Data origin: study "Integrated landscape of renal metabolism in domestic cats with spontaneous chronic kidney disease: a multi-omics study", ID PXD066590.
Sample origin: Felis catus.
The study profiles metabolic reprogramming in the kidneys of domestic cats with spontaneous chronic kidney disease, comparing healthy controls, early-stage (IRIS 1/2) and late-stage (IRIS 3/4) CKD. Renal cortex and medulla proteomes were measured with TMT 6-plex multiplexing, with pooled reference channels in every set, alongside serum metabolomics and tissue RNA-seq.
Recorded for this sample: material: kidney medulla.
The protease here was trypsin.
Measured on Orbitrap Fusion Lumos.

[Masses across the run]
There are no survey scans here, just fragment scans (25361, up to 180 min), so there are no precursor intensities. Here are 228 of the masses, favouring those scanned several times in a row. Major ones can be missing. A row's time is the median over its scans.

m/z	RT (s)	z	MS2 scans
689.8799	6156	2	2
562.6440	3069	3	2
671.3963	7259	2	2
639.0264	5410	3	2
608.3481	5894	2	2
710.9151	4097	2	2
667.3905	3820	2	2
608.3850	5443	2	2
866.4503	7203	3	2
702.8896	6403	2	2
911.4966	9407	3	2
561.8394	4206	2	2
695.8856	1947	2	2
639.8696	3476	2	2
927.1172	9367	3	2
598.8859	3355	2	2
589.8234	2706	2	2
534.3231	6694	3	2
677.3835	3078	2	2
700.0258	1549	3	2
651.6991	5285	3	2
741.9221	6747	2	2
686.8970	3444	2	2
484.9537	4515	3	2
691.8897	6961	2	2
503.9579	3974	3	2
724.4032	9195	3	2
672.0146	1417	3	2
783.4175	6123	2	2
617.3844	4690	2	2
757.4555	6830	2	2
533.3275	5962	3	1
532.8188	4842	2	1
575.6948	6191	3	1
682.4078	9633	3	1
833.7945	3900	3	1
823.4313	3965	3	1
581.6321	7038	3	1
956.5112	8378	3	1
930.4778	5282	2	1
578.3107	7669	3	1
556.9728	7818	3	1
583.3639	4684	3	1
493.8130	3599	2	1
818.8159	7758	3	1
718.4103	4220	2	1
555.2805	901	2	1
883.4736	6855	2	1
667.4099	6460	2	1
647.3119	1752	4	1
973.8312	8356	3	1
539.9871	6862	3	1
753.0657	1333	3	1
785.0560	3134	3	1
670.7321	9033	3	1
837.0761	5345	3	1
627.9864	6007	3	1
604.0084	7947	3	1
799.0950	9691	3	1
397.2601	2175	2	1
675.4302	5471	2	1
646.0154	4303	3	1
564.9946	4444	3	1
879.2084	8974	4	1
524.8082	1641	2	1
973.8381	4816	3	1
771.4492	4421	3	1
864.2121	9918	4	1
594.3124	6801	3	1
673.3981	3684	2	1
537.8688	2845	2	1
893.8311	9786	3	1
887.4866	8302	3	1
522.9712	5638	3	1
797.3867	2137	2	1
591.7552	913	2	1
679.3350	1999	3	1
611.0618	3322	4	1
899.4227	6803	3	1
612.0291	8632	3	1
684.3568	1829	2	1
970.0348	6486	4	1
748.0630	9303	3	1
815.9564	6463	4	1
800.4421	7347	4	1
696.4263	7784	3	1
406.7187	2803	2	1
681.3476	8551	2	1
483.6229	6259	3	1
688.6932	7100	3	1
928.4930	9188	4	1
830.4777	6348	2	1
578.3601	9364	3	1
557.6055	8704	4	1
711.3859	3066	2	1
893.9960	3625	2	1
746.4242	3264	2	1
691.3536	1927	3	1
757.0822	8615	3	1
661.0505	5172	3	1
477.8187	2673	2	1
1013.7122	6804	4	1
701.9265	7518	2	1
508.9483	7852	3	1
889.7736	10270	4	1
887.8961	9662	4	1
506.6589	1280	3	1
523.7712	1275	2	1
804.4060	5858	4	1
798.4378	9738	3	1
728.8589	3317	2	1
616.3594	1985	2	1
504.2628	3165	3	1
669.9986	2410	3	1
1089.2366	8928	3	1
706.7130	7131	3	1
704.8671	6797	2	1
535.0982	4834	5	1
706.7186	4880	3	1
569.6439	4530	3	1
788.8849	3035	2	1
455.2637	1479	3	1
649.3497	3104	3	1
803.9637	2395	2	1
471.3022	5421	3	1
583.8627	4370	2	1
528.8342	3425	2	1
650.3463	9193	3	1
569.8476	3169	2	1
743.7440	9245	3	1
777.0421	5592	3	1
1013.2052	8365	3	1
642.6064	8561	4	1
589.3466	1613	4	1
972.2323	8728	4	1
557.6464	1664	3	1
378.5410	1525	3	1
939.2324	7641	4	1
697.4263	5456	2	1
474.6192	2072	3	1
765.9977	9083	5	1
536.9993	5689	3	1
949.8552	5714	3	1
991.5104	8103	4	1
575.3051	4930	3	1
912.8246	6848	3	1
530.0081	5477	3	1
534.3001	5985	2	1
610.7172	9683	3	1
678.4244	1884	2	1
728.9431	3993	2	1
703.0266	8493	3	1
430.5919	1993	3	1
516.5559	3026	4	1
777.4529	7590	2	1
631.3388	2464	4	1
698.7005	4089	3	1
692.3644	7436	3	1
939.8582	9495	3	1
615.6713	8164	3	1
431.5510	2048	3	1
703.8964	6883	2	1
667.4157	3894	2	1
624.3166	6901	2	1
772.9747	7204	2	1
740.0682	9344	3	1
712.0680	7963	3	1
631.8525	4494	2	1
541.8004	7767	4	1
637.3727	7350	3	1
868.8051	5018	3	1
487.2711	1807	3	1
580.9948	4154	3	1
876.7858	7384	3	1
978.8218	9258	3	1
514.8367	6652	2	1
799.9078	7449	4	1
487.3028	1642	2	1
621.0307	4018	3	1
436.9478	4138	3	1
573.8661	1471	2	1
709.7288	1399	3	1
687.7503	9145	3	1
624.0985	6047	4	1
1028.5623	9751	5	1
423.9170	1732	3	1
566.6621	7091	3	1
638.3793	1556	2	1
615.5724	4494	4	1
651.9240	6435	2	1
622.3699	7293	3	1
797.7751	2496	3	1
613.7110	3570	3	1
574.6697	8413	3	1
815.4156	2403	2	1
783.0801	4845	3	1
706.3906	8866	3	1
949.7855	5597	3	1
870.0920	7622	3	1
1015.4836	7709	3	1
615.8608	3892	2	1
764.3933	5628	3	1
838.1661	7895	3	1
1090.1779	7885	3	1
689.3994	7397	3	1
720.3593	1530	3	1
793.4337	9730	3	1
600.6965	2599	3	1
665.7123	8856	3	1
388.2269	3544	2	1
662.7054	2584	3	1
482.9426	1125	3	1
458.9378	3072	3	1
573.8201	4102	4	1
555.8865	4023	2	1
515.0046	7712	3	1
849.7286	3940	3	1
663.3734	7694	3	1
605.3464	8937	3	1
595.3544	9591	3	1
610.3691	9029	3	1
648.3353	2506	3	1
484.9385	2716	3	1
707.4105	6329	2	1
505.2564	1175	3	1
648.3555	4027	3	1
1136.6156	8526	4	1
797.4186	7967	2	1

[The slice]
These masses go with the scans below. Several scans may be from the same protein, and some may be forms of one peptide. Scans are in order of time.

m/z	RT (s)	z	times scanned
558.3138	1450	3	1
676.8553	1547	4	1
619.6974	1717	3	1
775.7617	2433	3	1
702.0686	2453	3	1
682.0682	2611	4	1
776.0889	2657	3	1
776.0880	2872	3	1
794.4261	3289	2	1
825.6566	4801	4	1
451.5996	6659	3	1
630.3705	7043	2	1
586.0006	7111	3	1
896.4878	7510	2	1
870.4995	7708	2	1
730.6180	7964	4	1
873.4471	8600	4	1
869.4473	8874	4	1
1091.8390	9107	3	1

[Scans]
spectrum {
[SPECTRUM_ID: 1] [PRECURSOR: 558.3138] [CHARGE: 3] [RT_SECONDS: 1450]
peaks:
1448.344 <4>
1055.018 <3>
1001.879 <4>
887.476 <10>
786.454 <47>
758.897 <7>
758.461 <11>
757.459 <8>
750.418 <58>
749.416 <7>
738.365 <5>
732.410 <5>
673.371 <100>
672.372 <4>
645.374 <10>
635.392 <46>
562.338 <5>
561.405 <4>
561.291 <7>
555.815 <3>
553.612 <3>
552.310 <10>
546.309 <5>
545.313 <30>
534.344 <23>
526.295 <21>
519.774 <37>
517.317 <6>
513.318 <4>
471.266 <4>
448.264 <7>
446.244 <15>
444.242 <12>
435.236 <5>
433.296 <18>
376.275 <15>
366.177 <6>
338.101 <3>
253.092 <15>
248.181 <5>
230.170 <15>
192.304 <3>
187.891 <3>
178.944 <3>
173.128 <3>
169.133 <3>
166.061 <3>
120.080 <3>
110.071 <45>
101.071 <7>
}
Shortlist:
1) [TMT6plex]-DTVQIHDTTGK[TMT6plex] (99%)
Explained peaks:
| m/z | ion |
|---|---|
| 101.071 | immonium Q |
| 110.071 | immonium H |
| 230.170 | tag ion |
| 253.092 | int. HD |
| 366.177 | int. IHD |
| 376.275 | y1 |
| 433.296 | y2 |
| 435.236 | y6-H2O²⁺ |
| 444.242 | y6²⁺ |
| 446.244 | b2 |
| 517.317 | a3 |
| 519.774 | b7²⁺ |
| 534.344 | y3 |
| 545.313 | b3 |
| 552.310 | parent-H2O³⁺ |
| 561.291 | b8-H2O²⁺ |
| 635.392 | y4 |
| 645.374 | a4 |
| 673.371 | b4 |
| 732.410 | y5-H2O |
| 750.418 | y5 |
| 758.461 | a5 |
| 786.454 | b5 |
| 887.476 | y6 |

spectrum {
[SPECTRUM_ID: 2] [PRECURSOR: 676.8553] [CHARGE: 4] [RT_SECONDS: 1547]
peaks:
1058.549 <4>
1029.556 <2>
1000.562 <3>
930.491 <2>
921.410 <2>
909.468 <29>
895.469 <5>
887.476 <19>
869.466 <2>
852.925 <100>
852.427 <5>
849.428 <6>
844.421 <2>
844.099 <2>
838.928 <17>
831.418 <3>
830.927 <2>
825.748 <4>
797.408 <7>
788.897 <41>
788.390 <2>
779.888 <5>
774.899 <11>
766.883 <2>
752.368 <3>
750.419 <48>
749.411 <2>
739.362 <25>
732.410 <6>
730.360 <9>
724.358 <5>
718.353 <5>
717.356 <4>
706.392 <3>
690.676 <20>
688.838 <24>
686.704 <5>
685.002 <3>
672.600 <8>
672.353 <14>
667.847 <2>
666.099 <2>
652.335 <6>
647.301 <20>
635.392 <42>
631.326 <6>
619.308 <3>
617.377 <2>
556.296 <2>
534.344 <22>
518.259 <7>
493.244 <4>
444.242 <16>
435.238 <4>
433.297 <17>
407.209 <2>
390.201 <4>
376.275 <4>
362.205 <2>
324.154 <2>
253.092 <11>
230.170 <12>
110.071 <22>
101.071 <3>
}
Against scan 1, this peptide measures about 1031.47 Da heavier. Shared peaks include that scan's y1, y2, y3, y4, y5, y6 and y6²⁺.
Shortlist:
1) [TMT6plex]-C[Carbamidomethyl]QEPC[Carbamidomethyl]K[TMT6plex]DTVQIHDTTGK[TMT6plex] (99%)
Explained peaks:
| m/z | ion |
|---|---|
| 101.071 | immonium Q |
| 110.071 | immonium H |
| 230.170 | tag ion |
| 253.092 | int. HD |
| 362.205 | a1 |
| 376.275 | y1 |
| 390.201 | b1 |
| 433.297 | y2 |
| 435.238 | y6-H2O²⁺ |
| 444.242 | y6²⁺ |
| 518.259 | b2 |
| 534.344 | y3 |
| 556.296 | y8-NH3²⁺ |
| 617.377 | y4-H2O |
| 619.308 | a3 |
| 631.326 | b6²⁺ |
| 635.392 | y4 |
| 647.301 | b3 |
| 652.335 | b12³⁺ |
| 672.353 | parent-H2O⁴⁺ |
| 672.600 | parent-NH3⁴⁺ |
| 686.704 | y14³⁺ |
| 688.838 | b7²⁺ |
| 690.676 | b13³⁺ |
| 724.358 | b14³⁺ |
| 730.360 | b8-H2O²⁺ |
| 732.410 | y5-H2O |
| 739.362 | b8²⁺ |
| 750.419 | y5 |
| 779.888 | b9-H2O²⁺ |
| 788.897 | b9²⁺ |
| 831.418 | int. PC[Carbamidomethyl]K[TMT6plex]DT |
| 852.925 | b10²⁺ |
| 869.466 | y6-H2O |
| 887.476 | y6 |
| 909.468 | b11²⁺ |
| 930.491 | int. PC[Carbamidomethyl]K[TMT6plex]DTV |
| 1000.562 | y7 |
| 1029.556 | y14²⁺ |

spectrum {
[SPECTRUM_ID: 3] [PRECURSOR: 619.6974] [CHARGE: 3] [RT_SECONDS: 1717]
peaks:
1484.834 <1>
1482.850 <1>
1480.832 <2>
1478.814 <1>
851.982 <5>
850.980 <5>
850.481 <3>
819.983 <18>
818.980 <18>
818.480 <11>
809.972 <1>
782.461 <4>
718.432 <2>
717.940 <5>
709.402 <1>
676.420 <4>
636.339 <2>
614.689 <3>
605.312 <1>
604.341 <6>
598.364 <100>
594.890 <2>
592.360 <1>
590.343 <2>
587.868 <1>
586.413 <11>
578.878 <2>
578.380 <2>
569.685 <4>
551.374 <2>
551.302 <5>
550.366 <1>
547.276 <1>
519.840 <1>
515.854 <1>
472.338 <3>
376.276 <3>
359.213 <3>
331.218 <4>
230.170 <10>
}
Shortlist:
1) [TMT6plex]-EM[Oxidation]YSASK[TMT6plex]PLK[TMT6plex] (90%)
Explained peaks:
| m/z | ion |
|---|---|
| 230.170 | tag ion |
| 331.218 | a1 |
| 359.213 | b1 |
| 376.276 | y1 |
| 472.338 | y4²⁺ |
| 515.854 | y5²⁺ |
| 551.374 | y6²⁺ |
| 586.413 | y3 |
| 594.890 | y7²⁺ |
| 598.364 | parent-CH4SO³⁺ |
| 605.312 | b3-CH4SO |
| 636.339 | b7²⁺ |
| 676.420 | y8²⁺ |

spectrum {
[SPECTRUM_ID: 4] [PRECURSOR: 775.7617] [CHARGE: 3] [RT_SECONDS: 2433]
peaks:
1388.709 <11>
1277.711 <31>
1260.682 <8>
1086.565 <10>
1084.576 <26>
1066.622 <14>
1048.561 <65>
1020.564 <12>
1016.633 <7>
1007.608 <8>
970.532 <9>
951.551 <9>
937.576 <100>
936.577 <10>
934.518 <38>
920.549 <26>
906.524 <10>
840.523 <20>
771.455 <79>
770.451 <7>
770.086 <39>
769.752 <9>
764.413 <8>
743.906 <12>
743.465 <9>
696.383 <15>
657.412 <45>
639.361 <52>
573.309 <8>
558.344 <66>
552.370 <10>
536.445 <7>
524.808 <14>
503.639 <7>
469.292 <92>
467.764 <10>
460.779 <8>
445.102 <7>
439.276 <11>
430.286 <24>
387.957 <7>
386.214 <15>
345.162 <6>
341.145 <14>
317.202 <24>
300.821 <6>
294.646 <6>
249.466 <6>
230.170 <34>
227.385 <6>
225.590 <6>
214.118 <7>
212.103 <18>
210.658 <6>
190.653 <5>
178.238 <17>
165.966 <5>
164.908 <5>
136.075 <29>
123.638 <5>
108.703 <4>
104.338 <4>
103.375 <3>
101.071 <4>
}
Shortlist:
1) [TMT6plex]-SIQVNYNPNEPPK[TMT6plex]PNR (99%)
Explained peaks:
| m/z | ion |
|---|---|
| 101.071 | immonium Q |
| 136.075 | immonium Y |
| 212.103 | int. NP |
| 214.118 | int. VN |
| 230.170 | tag ion |
| 317.202 | b1 |
| 341.145 | int. PNE |
| 386.214 | y3 |
| 430.286 | b2 |
| 460.779 | y6-NH3²⁺ |
| 469.292 | y6²⁺ |
| 524.808 | y7-H2O²⁺ |
| 552.370 | int. PPK[TMT6plex] |
| 558.344 | b3 |
| 639.361 | y9²⁺ |
| 657.412 | b4 |
| 696.383 | y10²⁺ |
| 743.465 | y4 |
| 769.752 | parent-H2O³⁺ |
| 770.086 | parent-NH3³⁺ |
| 771.455 | b5 |
| 840.523 | y5 |
| 906.524 | a6 |
| 920.549 | y6-NH3 |
| 934.518 | b6 |
| 937.576 | y6 |
| 970.532 | b13²⁺ |
| 1020.564 | a7 |
| 1048.561 | b7 |
| 1066.622 | y7 |
| 1260.682 | y9-NH3 |
| 1277.711 | y9 |
| 1388.709 | b10 |

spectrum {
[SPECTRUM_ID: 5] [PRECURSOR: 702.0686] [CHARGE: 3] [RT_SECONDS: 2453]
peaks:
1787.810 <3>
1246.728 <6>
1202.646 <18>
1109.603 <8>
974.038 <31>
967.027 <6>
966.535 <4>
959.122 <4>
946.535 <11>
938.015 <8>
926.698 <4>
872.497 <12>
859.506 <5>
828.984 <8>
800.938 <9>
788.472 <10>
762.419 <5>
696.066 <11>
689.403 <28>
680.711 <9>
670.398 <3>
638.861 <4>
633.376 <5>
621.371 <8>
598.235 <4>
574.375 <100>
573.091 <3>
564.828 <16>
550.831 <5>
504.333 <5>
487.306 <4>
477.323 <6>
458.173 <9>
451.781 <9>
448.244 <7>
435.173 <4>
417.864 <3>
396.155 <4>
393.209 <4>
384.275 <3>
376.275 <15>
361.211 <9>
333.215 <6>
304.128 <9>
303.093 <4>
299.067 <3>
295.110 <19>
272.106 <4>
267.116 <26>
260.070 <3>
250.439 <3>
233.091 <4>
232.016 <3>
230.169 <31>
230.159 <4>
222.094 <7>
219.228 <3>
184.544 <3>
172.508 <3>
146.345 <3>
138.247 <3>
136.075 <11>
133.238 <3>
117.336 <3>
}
Shortlist:
1) [TMT6plex]-MSPK[TMT6plex]PELTEEQK[TMT6plex] (99%)
Explained peaks:
| m/z | ion |
|---|---|
| 230.169 | tag ion |
| 333.215 | a1 |
| 361.211 | b1 |
| 376.275 | y1 |
| 448.244 | b2 |
| 451.781 | b4²⁺ |
| 487.306 | y2-NH3 |
| 504.333 | y2 |
| 564.828 | b6²⁺ |
| 621.371 | b7²⁺ |
| 633.376 | y3 |
| 696.066 | parent-H2O³⁺ |
| 762.419 | y4 |
| 800.938 | b10²⁺ |
| 828.984 | y10²⁺ |
| 872.497 | y11²⁺ |
| 1202.646 | y8 |

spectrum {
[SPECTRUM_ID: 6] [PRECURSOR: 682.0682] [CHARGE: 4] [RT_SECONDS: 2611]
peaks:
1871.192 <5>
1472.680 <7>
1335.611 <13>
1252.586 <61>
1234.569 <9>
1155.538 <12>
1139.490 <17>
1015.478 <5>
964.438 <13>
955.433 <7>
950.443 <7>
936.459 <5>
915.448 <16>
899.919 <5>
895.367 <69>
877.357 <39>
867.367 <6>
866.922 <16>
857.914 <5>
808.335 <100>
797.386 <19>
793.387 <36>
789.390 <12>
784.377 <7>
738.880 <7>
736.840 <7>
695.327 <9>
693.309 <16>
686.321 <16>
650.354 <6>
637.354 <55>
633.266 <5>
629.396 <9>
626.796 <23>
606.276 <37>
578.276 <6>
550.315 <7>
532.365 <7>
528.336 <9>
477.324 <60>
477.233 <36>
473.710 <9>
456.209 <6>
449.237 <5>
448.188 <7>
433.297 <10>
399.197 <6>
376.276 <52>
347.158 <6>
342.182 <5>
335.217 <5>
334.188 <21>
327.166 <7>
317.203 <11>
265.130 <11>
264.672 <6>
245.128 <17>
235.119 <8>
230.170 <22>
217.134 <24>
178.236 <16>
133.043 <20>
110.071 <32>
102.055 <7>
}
Shortlist: unidentified

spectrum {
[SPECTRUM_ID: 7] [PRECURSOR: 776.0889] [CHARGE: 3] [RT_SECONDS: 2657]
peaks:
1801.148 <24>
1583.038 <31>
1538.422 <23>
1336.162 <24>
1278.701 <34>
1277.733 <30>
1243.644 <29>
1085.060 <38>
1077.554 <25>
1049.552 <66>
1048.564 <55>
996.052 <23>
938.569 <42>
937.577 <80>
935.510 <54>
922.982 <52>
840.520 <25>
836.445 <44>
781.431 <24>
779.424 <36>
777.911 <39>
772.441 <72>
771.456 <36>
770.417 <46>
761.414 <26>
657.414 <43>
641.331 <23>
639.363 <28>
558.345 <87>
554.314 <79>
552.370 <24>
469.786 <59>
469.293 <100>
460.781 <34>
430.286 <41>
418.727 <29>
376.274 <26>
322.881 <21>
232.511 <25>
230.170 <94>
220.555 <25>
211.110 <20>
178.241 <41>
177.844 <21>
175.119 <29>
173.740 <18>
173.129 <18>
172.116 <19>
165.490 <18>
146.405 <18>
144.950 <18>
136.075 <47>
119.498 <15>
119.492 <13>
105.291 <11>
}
Compared with scan 4, the neutral mass is about 0.98 Da heavier. Recurring here: that scan's b2, b3, b4, y5, y6, y6²⁺ and y9²⁺. Moved by the same mass: that scan's b5 to 772.441, b6 to 935.510, b7 to 1049.552.
Shortlist:
1) [TMT6plex]-SIQVN[Deamidated]YNPNEPPK[TMT6plex]PNR (98%)
Explained peaks:
| m/z | ion |
|---|---|
| 136.075 | immonium Y |
| 175.119 | y1 |
| 230.170 | tag ion |
| 430.286 | b2 |
| 460.781 | y6-NH3²⁺ |
| 469.293 | y6²⁺ |
| 552.370 | int. PPK[TMT6plex] |
| 558.345 | b3 |
| 639.363 | y9²⁺ |
| 657.414 | b4 |
| 770.417 | parent-NH3³⁺ |
| 772.441 | b5 |
| 777.911 | y11²⁺ |
| 840.520 | y5 |
| 935.510 | b6 |
| 937.577 | y6 |
| 1049.552 | b7 |

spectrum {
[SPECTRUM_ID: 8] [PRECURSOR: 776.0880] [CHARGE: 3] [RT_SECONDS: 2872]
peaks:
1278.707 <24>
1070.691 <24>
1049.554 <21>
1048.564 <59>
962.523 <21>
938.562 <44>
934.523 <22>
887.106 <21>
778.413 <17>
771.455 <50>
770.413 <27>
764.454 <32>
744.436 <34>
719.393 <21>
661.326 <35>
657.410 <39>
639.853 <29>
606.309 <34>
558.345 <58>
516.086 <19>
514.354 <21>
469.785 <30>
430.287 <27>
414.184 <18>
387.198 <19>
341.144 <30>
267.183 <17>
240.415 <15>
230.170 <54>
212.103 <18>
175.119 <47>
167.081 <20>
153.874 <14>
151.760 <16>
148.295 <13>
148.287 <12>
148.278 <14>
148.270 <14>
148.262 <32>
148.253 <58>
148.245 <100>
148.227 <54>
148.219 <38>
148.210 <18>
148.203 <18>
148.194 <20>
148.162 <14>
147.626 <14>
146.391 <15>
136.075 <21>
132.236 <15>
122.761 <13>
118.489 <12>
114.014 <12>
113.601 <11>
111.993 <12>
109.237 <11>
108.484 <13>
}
Same precursor as scan 7, but 4 min later. A modification may sit on another residue here, which would move the fragments between the two sites. Recurring here: scan 7's b2, b3, b4 and y1.
Shortlist:
1) [TMT6plex]-SIQVNYNPNEPPK[TMT6plex]PN[Deamidated]R (98%)
Explained peaks:
| m/z | ion |
|---|---|
| 136.075 | immonium Y |
| 175.119 | y1 |
| 230.170 | tag ion |
| 341.144 | int. PNE |
| 387.198 | y3 |
| 430.287 | b2 |
| 469.785 | y6²⁺ |
| 558.345 | b3 |
| 639.853 | y9²⁺ |
| 657.410 | b4 |
| 764.454 | int. PPK[TMT6plex]PN[Deamidated] |
| 770.413 | parent-NH3³⁺ |
| 771.455 | b5 |
| 778.413 | y11²⁺ |
| 934.523 | b6 |
| 938.562 | y6 |
| 1048.564 | b7 |
| 1278.707 | y9 |

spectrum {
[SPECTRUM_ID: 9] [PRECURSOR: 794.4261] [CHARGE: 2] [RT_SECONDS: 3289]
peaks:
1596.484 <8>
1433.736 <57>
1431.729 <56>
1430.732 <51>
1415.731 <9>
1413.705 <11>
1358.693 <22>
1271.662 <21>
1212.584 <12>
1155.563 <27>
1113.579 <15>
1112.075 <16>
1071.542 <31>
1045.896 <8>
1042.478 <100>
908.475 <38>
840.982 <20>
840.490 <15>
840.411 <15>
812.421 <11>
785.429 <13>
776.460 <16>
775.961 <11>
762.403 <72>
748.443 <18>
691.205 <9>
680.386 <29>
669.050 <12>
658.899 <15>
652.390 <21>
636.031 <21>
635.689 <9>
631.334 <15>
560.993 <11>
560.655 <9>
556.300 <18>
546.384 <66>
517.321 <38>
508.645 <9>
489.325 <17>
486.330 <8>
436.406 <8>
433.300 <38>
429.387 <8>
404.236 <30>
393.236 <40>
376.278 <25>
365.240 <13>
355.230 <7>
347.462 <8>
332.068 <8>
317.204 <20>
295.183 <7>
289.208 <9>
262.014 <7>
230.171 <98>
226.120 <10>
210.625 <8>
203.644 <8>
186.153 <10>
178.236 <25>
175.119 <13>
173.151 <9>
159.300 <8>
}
Shortlist:
1) [TMT6plex]-SSLYC[Carbamidomethyl]SDIGK[TMT6plex] (99%)
Explained peaks:
| m/z | ion |
|---|---|
| 230.171 | tag ion |
| 289.208 | a1 |
| 317.204 | b1 |
| 376.278 | y1 |
| 404.236 | b2 |
| 433.300 | y2 |
| 489.325 | a3 |
| 517.321 | b3 |
| 546.384 | y3 |
| 652.390 | a4 |
| 680.386 | b4 |
| 748.443 | y5 |
| 785.429 | parent-H2O²⁺ |
| 812.421 | a5 |
| 840.411 | b5 |
| 908.475 | y6 |
| 1042.478 | b7 |
| 1071.542 | y7 |
| 1155.563 | b8 |
| 1212.584 | b9 |
| 1271.662 | y9 |

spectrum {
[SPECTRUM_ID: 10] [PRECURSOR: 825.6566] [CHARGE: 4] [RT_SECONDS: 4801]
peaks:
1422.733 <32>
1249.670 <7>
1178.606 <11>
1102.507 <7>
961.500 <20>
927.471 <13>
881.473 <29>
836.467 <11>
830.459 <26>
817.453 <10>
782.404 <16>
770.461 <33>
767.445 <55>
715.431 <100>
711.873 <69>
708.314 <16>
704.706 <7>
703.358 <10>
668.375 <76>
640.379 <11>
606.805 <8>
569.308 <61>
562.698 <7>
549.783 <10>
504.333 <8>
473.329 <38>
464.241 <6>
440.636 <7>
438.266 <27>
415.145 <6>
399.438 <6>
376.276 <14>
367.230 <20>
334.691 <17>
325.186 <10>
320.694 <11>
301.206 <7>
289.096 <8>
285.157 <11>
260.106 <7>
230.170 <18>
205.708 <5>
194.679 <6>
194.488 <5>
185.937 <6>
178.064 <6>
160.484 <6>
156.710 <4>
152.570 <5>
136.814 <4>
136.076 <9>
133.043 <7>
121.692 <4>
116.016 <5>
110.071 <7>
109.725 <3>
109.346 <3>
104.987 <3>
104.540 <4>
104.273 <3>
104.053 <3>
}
Shortlist:
1) [TMT6plex]-HAMVVC[Carbamidomethyl]QNTDDTYIPLNHMDPNQK[TMT6plex] (99%)
Explained peaks:
| m/z | ion |
|---|---|
| 104.053 | immonium M |
| 110.071 | immonium H |
| 133.043 | immonium C(cam) |
| 136.076 | immonium Y |
| 230.170 | tag ion |
| 260.106 | int. VC[Carbamidomethyl] |
| 285.157 | b3²⁺ |
| 289.096 | int. C[Carbamidomethyl]Q |
| 325.186 | int. PLN |
| 334.691 | b4²⁺ |
| 367.230 | b1 |
| 376.276 | y1 |
| 438.266 | b2 |
| 464.241 | b6²⁺ |
| 504.333 | y2 |
| 549.783 | y7²⁺ |
| 569.308 | b3 |
| 606.805 | y8²⁺ |
| 640.379 | a4 |
| 668.375 | b4 |
| 703.358 | y10-NH3²⁺ |
| 708.314 | int. PLNHMD |
| 711.873 | y10²⁺ |
| 715.431 | y4 |
| 767.445 | b5 |
| 830.459 | y5 |
| 927.471 | b6 |
| 961.500 | y6 |
| 1422.733 | y10 |
Probable co-eluting peptide: [TMT6plex]-AGNFYVPAEPK[TMT6plex] [z=2] - y2 473.329, y5 770.461, b5 782.404, b6 881.473, b9 1178.606

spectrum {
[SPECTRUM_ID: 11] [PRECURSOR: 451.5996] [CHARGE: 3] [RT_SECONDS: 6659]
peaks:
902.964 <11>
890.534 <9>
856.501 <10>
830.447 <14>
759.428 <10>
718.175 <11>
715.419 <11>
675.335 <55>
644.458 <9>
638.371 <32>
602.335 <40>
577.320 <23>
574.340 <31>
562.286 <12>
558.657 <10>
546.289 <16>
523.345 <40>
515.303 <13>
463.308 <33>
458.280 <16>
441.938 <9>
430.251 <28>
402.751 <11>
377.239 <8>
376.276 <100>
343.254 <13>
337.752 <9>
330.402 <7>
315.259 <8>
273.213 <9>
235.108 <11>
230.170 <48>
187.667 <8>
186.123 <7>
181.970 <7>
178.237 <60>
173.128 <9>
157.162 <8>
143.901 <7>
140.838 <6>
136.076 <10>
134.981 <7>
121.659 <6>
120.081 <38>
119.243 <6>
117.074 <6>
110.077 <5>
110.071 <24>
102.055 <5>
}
Shortlist:
1) [TMT6plex]-LDGSLDFK[TMT6plex] (99%)
Explained peaks:
| m/z | ion |
|---|---|
| 120.081 | immonium F |
| 230.170 | tag ion |
| 315.259 | a1 |
| 343.254 | b1 |
| 376.276 | y1 |
| 458.280 | b2 |
| 515.303 | b3 |
| 523.345 | y2 |
| 574.340 | a4 |
| 602.335 | b4 |
| 638.371 | y3 |
| 715.419 | b5 |
| 830.447 | b6 |

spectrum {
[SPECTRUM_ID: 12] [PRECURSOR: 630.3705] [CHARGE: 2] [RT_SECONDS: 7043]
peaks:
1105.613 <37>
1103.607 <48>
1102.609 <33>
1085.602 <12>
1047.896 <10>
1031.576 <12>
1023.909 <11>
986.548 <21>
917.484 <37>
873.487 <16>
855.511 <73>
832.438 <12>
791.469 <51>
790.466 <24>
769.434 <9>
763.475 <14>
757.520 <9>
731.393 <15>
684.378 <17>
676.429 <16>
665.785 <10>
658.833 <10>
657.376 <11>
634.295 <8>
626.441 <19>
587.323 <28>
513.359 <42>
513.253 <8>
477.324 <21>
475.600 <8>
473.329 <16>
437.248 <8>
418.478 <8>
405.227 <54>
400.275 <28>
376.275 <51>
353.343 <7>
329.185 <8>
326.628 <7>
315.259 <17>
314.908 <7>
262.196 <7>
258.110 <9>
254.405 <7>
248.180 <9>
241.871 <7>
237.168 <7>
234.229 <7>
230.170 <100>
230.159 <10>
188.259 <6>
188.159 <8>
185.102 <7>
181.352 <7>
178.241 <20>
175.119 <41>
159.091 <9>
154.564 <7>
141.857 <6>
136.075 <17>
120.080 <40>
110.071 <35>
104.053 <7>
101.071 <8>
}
Shortlist:
1) [TMT6plex]-IGLINDMVR (99%)
Explained peaks:
| m/z | ion |
|---|---|
| 104.053 | immonium M |
| 175.119 | y1 |
| 230.170 | tag ion |
| 315.259 | a1 |
| 400.275 | b2 |
| 405.227 | y3 |
| 513.359 | b3 |
| 626.441 | b4 |
| 634.295 | y5 |
| 855.511 | b6 |
| 917.484 | y8 |
| 986.548 | b7 |

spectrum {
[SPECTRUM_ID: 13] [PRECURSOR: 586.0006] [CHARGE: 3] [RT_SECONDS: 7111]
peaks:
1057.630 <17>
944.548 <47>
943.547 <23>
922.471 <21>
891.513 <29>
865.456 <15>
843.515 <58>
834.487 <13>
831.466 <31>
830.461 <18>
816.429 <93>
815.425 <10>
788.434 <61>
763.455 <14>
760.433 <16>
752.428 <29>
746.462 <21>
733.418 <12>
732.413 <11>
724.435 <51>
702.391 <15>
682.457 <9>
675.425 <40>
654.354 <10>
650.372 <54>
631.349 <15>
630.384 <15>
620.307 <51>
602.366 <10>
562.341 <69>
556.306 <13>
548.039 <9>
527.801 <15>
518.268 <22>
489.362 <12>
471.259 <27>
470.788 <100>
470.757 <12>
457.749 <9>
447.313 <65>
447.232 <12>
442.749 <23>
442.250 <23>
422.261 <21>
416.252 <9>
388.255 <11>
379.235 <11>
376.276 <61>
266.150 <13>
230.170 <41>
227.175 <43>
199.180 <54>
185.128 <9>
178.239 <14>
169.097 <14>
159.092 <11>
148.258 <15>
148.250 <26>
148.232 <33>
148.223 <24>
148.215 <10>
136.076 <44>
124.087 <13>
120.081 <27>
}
Shortlist:
1) [TMT6plex]-WM[Oxidation]GPVPPAIN[Deamidated]AK[TMT6plex] (99%)
Explained peaks:
| m/z | ion |
|---|---|
| 159.092 | immonium W |
| 230.170 | tag ion |
| 266.150 | int. PPA |
| 376.276 | y1 |
| 379.235 | int. PPAI |
| 388.255 | a1 |
| 416.252 | b1 |
| 422.261 | y6²⁺ |
| 447.313 | y2 |
| 470.788 | y7²⁺ |
| 556.306 | b3-CH4SO |
| 562.341 | y3 |
| 620.307 | b3 |
| 675.425 | y4 |
| 746.462 | y5 |
| 752.428 | b5-CH4SO |
| 788.434 | a5 |
| 816.429 | b5 |
| 843.515 | y6 |

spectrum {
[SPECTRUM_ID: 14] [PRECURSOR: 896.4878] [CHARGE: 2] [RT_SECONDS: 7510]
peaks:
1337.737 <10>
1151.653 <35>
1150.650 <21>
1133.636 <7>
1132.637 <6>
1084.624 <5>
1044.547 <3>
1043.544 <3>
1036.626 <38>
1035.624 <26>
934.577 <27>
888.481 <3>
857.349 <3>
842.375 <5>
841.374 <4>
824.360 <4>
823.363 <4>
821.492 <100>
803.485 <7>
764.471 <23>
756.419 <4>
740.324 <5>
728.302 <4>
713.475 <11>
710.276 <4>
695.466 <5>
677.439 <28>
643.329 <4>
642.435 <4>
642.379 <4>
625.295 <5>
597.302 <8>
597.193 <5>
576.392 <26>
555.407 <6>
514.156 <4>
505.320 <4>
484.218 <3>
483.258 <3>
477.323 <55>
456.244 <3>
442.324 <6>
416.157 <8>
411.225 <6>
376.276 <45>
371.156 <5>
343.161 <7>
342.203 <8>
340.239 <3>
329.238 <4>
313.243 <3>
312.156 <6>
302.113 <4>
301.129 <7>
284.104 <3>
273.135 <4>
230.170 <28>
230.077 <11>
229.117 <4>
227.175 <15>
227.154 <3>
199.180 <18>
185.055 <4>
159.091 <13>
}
Shortlist: no reliable match

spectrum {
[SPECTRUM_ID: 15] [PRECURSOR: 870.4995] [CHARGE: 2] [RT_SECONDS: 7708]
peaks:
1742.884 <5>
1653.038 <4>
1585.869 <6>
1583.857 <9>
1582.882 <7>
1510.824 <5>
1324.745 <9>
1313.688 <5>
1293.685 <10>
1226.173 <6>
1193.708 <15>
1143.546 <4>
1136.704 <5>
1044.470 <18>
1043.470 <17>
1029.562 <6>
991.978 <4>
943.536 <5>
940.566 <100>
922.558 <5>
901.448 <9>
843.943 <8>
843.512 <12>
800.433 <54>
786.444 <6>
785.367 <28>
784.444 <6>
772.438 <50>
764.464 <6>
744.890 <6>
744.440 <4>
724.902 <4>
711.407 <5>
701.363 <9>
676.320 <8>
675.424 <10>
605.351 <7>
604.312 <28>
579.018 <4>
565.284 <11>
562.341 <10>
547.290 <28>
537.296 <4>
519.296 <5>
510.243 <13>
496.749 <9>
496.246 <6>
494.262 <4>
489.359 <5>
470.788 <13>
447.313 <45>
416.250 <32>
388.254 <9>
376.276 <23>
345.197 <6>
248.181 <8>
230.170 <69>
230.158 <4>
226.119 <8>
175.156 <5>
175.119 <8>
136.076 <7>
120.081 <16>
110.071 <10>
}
Against scan 13, this peptide measures about 16.00 Da lighter. The peaks in common include that scan's b1, y1, y2, y3, y4, y6 and y7²⁺. Shifted by that mass: scan 13's b3 to 604.312, b5 to 800.433.
Shortlist:
1) [TMT6plex]-WMGPVPPAIN[Deamidated]AK[TMT6plex] (99%)
Explained peaks:
| m/z | ion |
|---|---|
| 230.170 | tag ion |
| 376.276 | y1 |
| 388.254 | a1 |
| 416.250 | b1 |
| 447.313 | y2 |
| 470.788 | y7²⁺ |
| 494.262 | int. PPAIN[Deamidated] |
| 519.296 | a2 |
| 547.290 | b2 |
| 562.341 | y3 |
| 604.312 | b3 |
| 675.424 | y4 |
| 701.363 | b4 |
| 772.438 | a5 |
| 800.433 | b5 |
| 843.512 | y6 |
| 940.566 | y7 |
| 1193.708 | y10 |
| 1293.685 | b10 |
| 1324.745 | y11 |

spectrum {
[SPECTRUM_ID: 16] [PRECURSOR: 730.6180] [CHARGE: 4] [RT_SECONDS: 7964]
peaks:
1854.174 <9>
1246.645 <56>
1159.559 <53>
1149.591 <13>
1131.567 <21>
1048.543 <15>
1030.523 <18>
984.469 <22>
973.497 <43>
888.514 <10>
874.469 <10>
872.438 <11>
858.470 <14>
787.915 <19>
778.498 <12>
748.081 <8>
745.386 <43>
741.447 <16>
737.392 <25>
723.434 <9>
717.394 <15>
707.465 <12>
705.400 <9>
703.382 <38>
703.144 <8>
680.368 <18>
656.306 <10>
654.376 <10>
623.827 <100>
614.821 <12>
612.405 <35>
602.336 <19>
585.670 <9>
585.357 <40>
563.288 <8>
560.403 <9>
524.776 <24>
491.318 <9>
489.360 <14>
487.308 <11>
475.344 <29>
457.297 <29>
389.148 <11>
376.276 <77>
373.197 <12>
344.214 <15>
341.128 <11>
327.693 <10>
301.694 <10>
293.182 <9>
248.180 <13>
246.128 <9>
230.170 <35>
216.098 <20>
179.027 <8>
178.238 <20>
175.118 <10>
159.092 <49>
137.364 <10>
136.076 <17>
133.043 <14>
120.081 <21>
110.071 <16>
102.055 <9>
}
Shortlist:
1) [TMT6plex]-NIQC[Carbamidomethyl]IDGEWTNLPTC[Carbamidomethyl]FEHVK[TMT6plex] (99%)
Explained peaks:
| m/z | ion |
|---|---|
| 102.055 | immonium E |
| 110.071 | immonium H |
| 120.081 | immonium F |
| 133.043 | immonium C(cam) |
| 159.092 | immonium W |
| 216.098 | int. TN |
| 230.170 | tag ion |
| 344.214 | b1 |
| 376.276 | y1 |
| 389.148 | int. C[Carbamidomethyl]ID |
| 457.297 | b2 |
| 475.344 | y2 |
| 524.776 | y6²⁺ |
| 585.357 | b3 |
| 612.405 | y3 |
| 614.821 | y8-H2O²⁺ |
| 623.827 | y8²⁺ |
| 680.368 | y9²⁺ |
| 717.394 | a4 |
| 723.434 | y4-H2O |
| 737.392 | y10²⁺ |
| 741.447 | y4 |
| 745.386 | b4 |
| 787.915 | y11²⁺ |
| 858.470 | b5 |
| 872.438 | y12-NH3²⁺ |
| 888.514 | y5 |
| 973.497 | b6 |
| 1030.523 | b7 |
| 1048.543 | y6 |
| 1131.567 | a8 |
| 1149.591 | y7 |
| 1159.559 | b8 |
| 1246.645 | y8 |

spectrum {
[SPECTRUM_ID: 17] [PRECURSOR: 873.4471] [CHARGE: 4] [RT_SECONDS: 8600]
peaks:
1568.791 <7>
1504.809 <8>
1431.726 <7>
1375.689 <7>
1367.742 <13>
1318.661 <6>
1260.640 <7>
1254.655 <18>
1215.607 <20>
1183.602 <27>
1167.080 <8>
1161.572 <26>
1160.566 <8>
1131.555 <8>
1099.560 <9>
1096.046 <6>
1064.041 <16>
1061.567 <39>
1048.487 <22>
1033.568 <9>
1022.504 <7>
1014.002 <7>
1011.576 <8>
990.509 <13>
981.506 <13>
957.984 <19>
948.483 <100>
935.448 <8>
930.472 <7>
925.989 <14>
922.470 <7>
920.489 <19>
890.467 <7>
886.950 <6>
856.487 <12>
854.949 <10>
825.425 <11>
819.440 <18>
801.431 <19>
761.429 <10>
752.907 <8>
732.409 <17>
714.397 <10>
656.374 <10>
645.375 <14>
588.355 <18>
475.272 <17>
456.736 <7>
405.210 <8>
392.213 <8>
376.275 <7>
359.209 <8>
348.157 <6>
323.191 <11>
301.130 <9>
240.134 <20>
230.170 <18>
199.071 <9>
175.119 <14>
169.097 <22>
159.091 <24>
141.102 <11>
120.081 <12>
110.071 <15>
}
Shortlist:
1) [TMT6plex]-SGTIGSSELPAAFEAAGFHLNEHLYNM[Oxidation]IIR (99%)
Explained peaks:
| m/z | ion |
|---|---|
| 110.071 | immonium H |
| 120.081 | immonium F |
| 141.102 | int. PA-CO |
| 169.097 | int. PA |
| 175.119 | y1 |
| 230.170 | tag ion |
| 240.134 | int. PAA |
| 348.157 | int. AFE |
| 475.272 | b3 |
| 588.355 | b4 |
| 645.375 | b5 |
| 714.397 | b6-H2O |
| 732.409 | b6 |
| 761.429 | y6-CH4SO |
| 801.431 | b7-H2O |
| 819.440 | b7 |
| 825.425 | y6 |
| 854.949 | y14-CH4SO²⁺ |
| 886.950 | y14²⁺ |
| 890.467 | y15-CH4SO²⁺ |
| 920.489 | a8 |
| 922.470 | y15²⁺ |
| 925.989 | y16-CH4SO²⁺ |
| 930.472 | b8-H2O |
| 948.483 | b8 |
| 957.984 | y16²⁺ |
| 990.509 | y17-CH4SO²⁺ |
| 1011.576 | y8-CH4SO |
| 1014.002 | y17-NH3²⁺ |
| 1022.504 | y17²⁺ |
| 1033.568 | a9 |
| 1061.567 | b9 |
| 1064.041 | y18-CH4SO²⁺ |
| 1096.046 | y18²⁺ |
| 1099.560 | y19-CH4SO²⁺ |
| 1131.555 | y19²⁺ |
| 1167.080 | y20²⁺ |
| 1183.602 | y21-CH4SO²⁺ |
| 1215.607 | y21²⁺ |
| 1254.655 | y10-CH4SO |
| 1318.661 | y10 |
| 1367.742 | y11-CH4SO |
| 1431.726 | y11 |
| 1504.809 | y12-CH4SO |
| 1568.791 | y12 |

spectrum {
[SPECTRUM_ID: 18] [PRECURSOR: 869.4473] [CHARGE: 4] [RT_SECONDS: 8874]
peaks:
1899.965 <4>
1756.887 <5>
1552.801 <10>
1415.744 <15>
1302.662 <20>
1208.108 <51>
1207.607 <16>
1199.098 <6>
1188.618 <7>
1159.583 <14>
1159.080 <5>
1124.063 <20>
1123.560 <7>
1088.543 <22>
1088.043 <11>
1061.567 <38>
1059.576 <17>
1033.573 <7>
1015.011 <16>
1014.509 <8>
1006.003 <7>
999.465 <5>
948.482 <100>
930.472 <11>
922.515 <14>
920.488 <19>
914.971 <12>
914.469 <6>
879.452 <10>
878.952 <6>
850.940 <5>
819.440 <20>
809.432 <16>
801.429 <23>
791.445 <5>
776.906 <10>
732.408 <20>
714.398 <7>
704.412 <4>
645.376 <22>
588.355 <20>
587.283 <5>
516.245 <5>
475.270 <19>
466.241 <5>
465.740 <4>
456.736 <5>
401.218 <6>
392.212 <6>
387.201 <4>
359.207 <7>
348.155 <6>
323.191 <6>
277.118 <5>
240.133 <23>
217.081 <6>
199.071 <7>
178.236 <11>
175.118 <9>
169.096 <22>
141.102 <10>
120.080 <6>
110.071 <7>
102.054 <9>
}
Relative to scan 17, this peptide measures about 16.00 Da lighter. Shared peaks include scan 17's b3, b4, b5, b6, b7, b8, b9 and y1. Moved by the same mass, divided by the ion's charge: scan 17's y6 to 809.432, y10 to 1302.662, y11 to 1415.744, y12 to 1552.801, y14²⁺ to 878.952.
Shortlist:
1) [TMT6plex]-SGTIGSSELPAAFEAAGFHLNEHLYNMIIR (99%)
Explained peaks:
| m/z | ion |
|---|---|
| 102.054 | immonium E |
| 110.071 | immonium H |
| 120.080 | immonium F |
| 141.102 | int. PA-CO |
| 169.096 | int. PA |
| 175.118 | y1 |
| 199.071 | int. SE-H2O |
| 217.081 | int. SE |
| 240.133 | int. PAA |
| 277.118 | int. FE |
| 348.155 | int. AFE |
| 387.201 | int. PAAF |
| 475.270 | b3 |
| 516.245 | int. PAAFE |
| 587.283 | int. PAAFEA |
| 588.355 | b4 |
| 645.376 | b5 |
| 704.412 | a6 |
| 714.398 | b6-H2O |
| 732.408 | b6 |
| 776.906 | y12²⁺ |
| 791.445 | a7 |
| 801.429 | b7-H2O |
| 809.432 | y6 |
| 819.440 | b7 |
| 878.952 | y14²⁺ |
| 879.452 | y14²⁺ iso1 |
| 914.469 | y15²⁺ |
| 914.971 | y15²⁺ iso1 |
| 920.488 | a8 |
| 922.515 | y7 |
| 930.472 | b8-H2O |
| 948.482 | b8 |
| 1006.003 | y17-NH3²⁺ |
| 1014.509 | y17²⁺ |
| 1015.011 | y17²⁺ iso1 |
| 1033.573 | a9 |
| 1059.576 | y8 |
| 1061.567 | b9 |
| 1088.043 | y18²⁺ |
| 1088.543 | y18²⁺ iso1 |
| 1123.560 | y19²⁺ |
| 1159.080 | y20²⁺ |
| 1188.618 | y9 |
| 1199.098 | y21-NH3²⁺ |
| 1207.607 | y21²⁺ |
| 1302.662 | y10 |
| 1415.744 | y11 |
| 1552.801 | y12 |
| 1756.887 | y14 |

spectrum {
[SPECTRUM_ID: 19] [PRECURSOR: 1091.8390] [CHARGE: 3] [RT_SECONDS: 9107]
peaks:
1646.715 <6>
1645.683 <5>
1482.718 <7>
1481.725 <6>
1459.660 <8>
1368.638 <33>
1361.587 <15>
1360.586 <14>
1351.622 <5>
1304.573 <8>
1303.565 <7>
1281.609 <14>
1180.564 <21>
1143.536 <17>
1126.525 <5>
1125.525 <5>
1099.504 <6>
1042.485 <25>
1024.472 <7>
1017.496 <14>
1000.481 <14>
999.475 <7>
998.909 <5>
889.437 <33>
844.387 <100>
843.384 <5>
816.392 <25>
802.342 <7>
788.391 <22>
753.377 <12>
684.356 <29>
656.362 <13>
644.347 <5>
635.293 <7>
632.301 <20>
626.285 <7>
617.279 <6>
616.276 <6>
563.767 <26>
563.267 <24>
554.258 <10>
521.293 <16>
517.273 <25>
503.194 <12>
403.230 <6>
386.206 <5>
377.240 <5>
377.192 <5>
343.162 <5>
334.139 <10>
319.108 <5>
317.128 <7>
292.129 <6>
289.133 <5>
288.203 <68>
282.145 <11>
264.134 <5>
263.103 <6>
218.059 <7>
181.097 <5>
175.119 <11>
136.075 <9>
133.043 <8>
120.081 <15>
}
Shortlist:
1) [TMT6plex]-FGSYC[Carbamidomethyl]PTTC[Carbamidomethyl]GVADFLSTYQTGVDNDLR (99%)
Explained peaks:
| m/z | ion |
|---|---|
| 120.081 | immonium F |
| 133.043 | immonium C(cam) |
| 136.075 | immonium Y |
| 175.119 | y1 |
| 218.059 | int. C[Carbamidomethyl]G |
| 263.103 | int. DF |
| 264.134 | int. YQ-CO |
| 288.203 | y2 |
| 292.129 | int. YQ |
| 317.128 | int. C[Carbamidomethyl]GV |
| 319.108 | int. TC[Carbamidomethyl]G |
| 334.139 | int. ADF |
| 343.162 | int. NDL |
| 377.240 | b1 |
| 386.206 | y3-NH3 |
| 403.230 | y3 |
| 517.273 | y4 |
| 521.293 | b3 |
| 616.276 | int. PTTC[Carbamidomethyl]GV |
| 632.301 | y5 |
| 656.362 | a4 |
| 684.356 | b4 |
| 788.391 | y7 |
| 816.392 | a5 |
| 844.387 | b5 |
| 889.437 | y8 |
| 1017.496 | y9 |
| 1024.472 | b7-H2O |
| 1042.485 | b7 |
| 1125.525 | b8-H2O |
| 1126.525 | b8-H2O iso1 |
| 1143.536 | b8 |
| 1180.564 | y10 |
| 1281.609 | y11 |
| 1303.565 | b9 |
| 1304.573 | b9 iso1 |
| 1351.622 | y12-NH3 |
| 1360.586 | b10 |
| 1361.587 | b10 iso1 |
| 1368.638 | y12 |
| 1459.660 | b11 |
| 1481.725 | y13 |
| 1482.718 | y13 iso1 |

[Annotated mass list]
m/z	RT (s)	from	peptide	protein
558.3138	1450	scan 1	[TMT6plex]-DTVQIHDTTGK[TMT6plex]	FGG
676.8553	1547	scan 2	[TMT6plex]-C[Carbamidomethyl]QEPC[Carbamidomethyl]K[TMT6plex]DTVQIHDTTGK[TMT6plex]	FGG
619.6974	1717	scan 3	[TMT6plex]-EM[Oxidation]YSASK[TMT6plex]PLK[TMT6plex]	AHCY
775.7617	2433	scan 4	[TMT6plex]-SIQVNYNPNEPPK[TMT6plex]PNR	FGG
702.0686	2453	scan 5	[TMT6plex]-MSPK[TMT6plex]PELTEEQK[TMT6plex]	CETN2
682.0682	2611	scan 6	unknown	-
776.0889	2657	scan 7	[TMT6plex]-SIQVN[Deamidated]YNPNEPPK[TMT6plex]PNR	FGG
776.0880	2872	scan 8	[TMT6plex]-SIQVNYNPNEPPK[TMT6plex]PN[Deamidated]R	FGG
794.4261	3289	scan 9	[TMT6plex]-SSLYC[Carbamidomethyl]SDIGK[TMT6plex]	DHTKD1
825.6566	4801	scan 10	[TMT6plex]-HAMVVC[Carbamidomethyl]QNTDDTYIPLNHMDPNQK[TMT6plex]	DHTKD1
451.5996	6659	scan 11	[TMT6plex]-LDGSLDFK[TMT6plex]	FGG
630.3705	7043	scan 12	[TMT6plex]-IGLINDMVR	EIF3A
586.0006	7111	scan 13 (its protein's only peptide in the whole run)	[TMT6plex]-WM[Oxidation]GPVPPAIN[Deamidated]AK[TMT6plex]	GSTK1 (rests on one peptide)
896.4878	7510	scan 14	unknown	-
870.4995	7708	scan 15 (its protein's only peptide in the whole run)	[TMT6plex]-WMGPVPPAIN[Deamidated]AK[TMT6plex]	GSTK1 (rests on one peptide)
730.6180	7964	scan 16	[TMT6plex]-NIQC[Carbamidomethyl]IDGEWTNLPTC[Carbamidomethyl]FEHVK[TMT6plex]	CFHR5
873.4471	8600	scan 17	[TMT6plex]-SGTIGSSELPAAFEAAGFHLNEHLYNM[Oxidation]IIR	PCYOX1
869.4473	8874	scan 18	[TMT6plex]-SGTIGSSELPAAFEAAGFHLNEHLYNMIIR	PCYOX1
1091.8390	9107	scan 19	[TMT6plex]-FGSYC[Carbamidomethyl]PTTC[Carbamidomethyl]GVADFLSTYQTGVDNDLR	FGG

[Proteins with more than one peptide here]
- Scans 1, 2, 4, 7, 8, 11 and 19: 5 peptides of Fibrinogen C-terminal domain-containing protein (FGG, A0ABI7YZQ5). These scans cover residues 41-67, 89-104, 161-177 and 235-242 of its 448 residues.
- Scans 9 and 10: 2 peptides of 2-oxoadipate dehydrogenase complex component E1 (DHTKD1, A0ABI7Y358). These scans cover residues 380-389 and 606-629 of its 920 residues.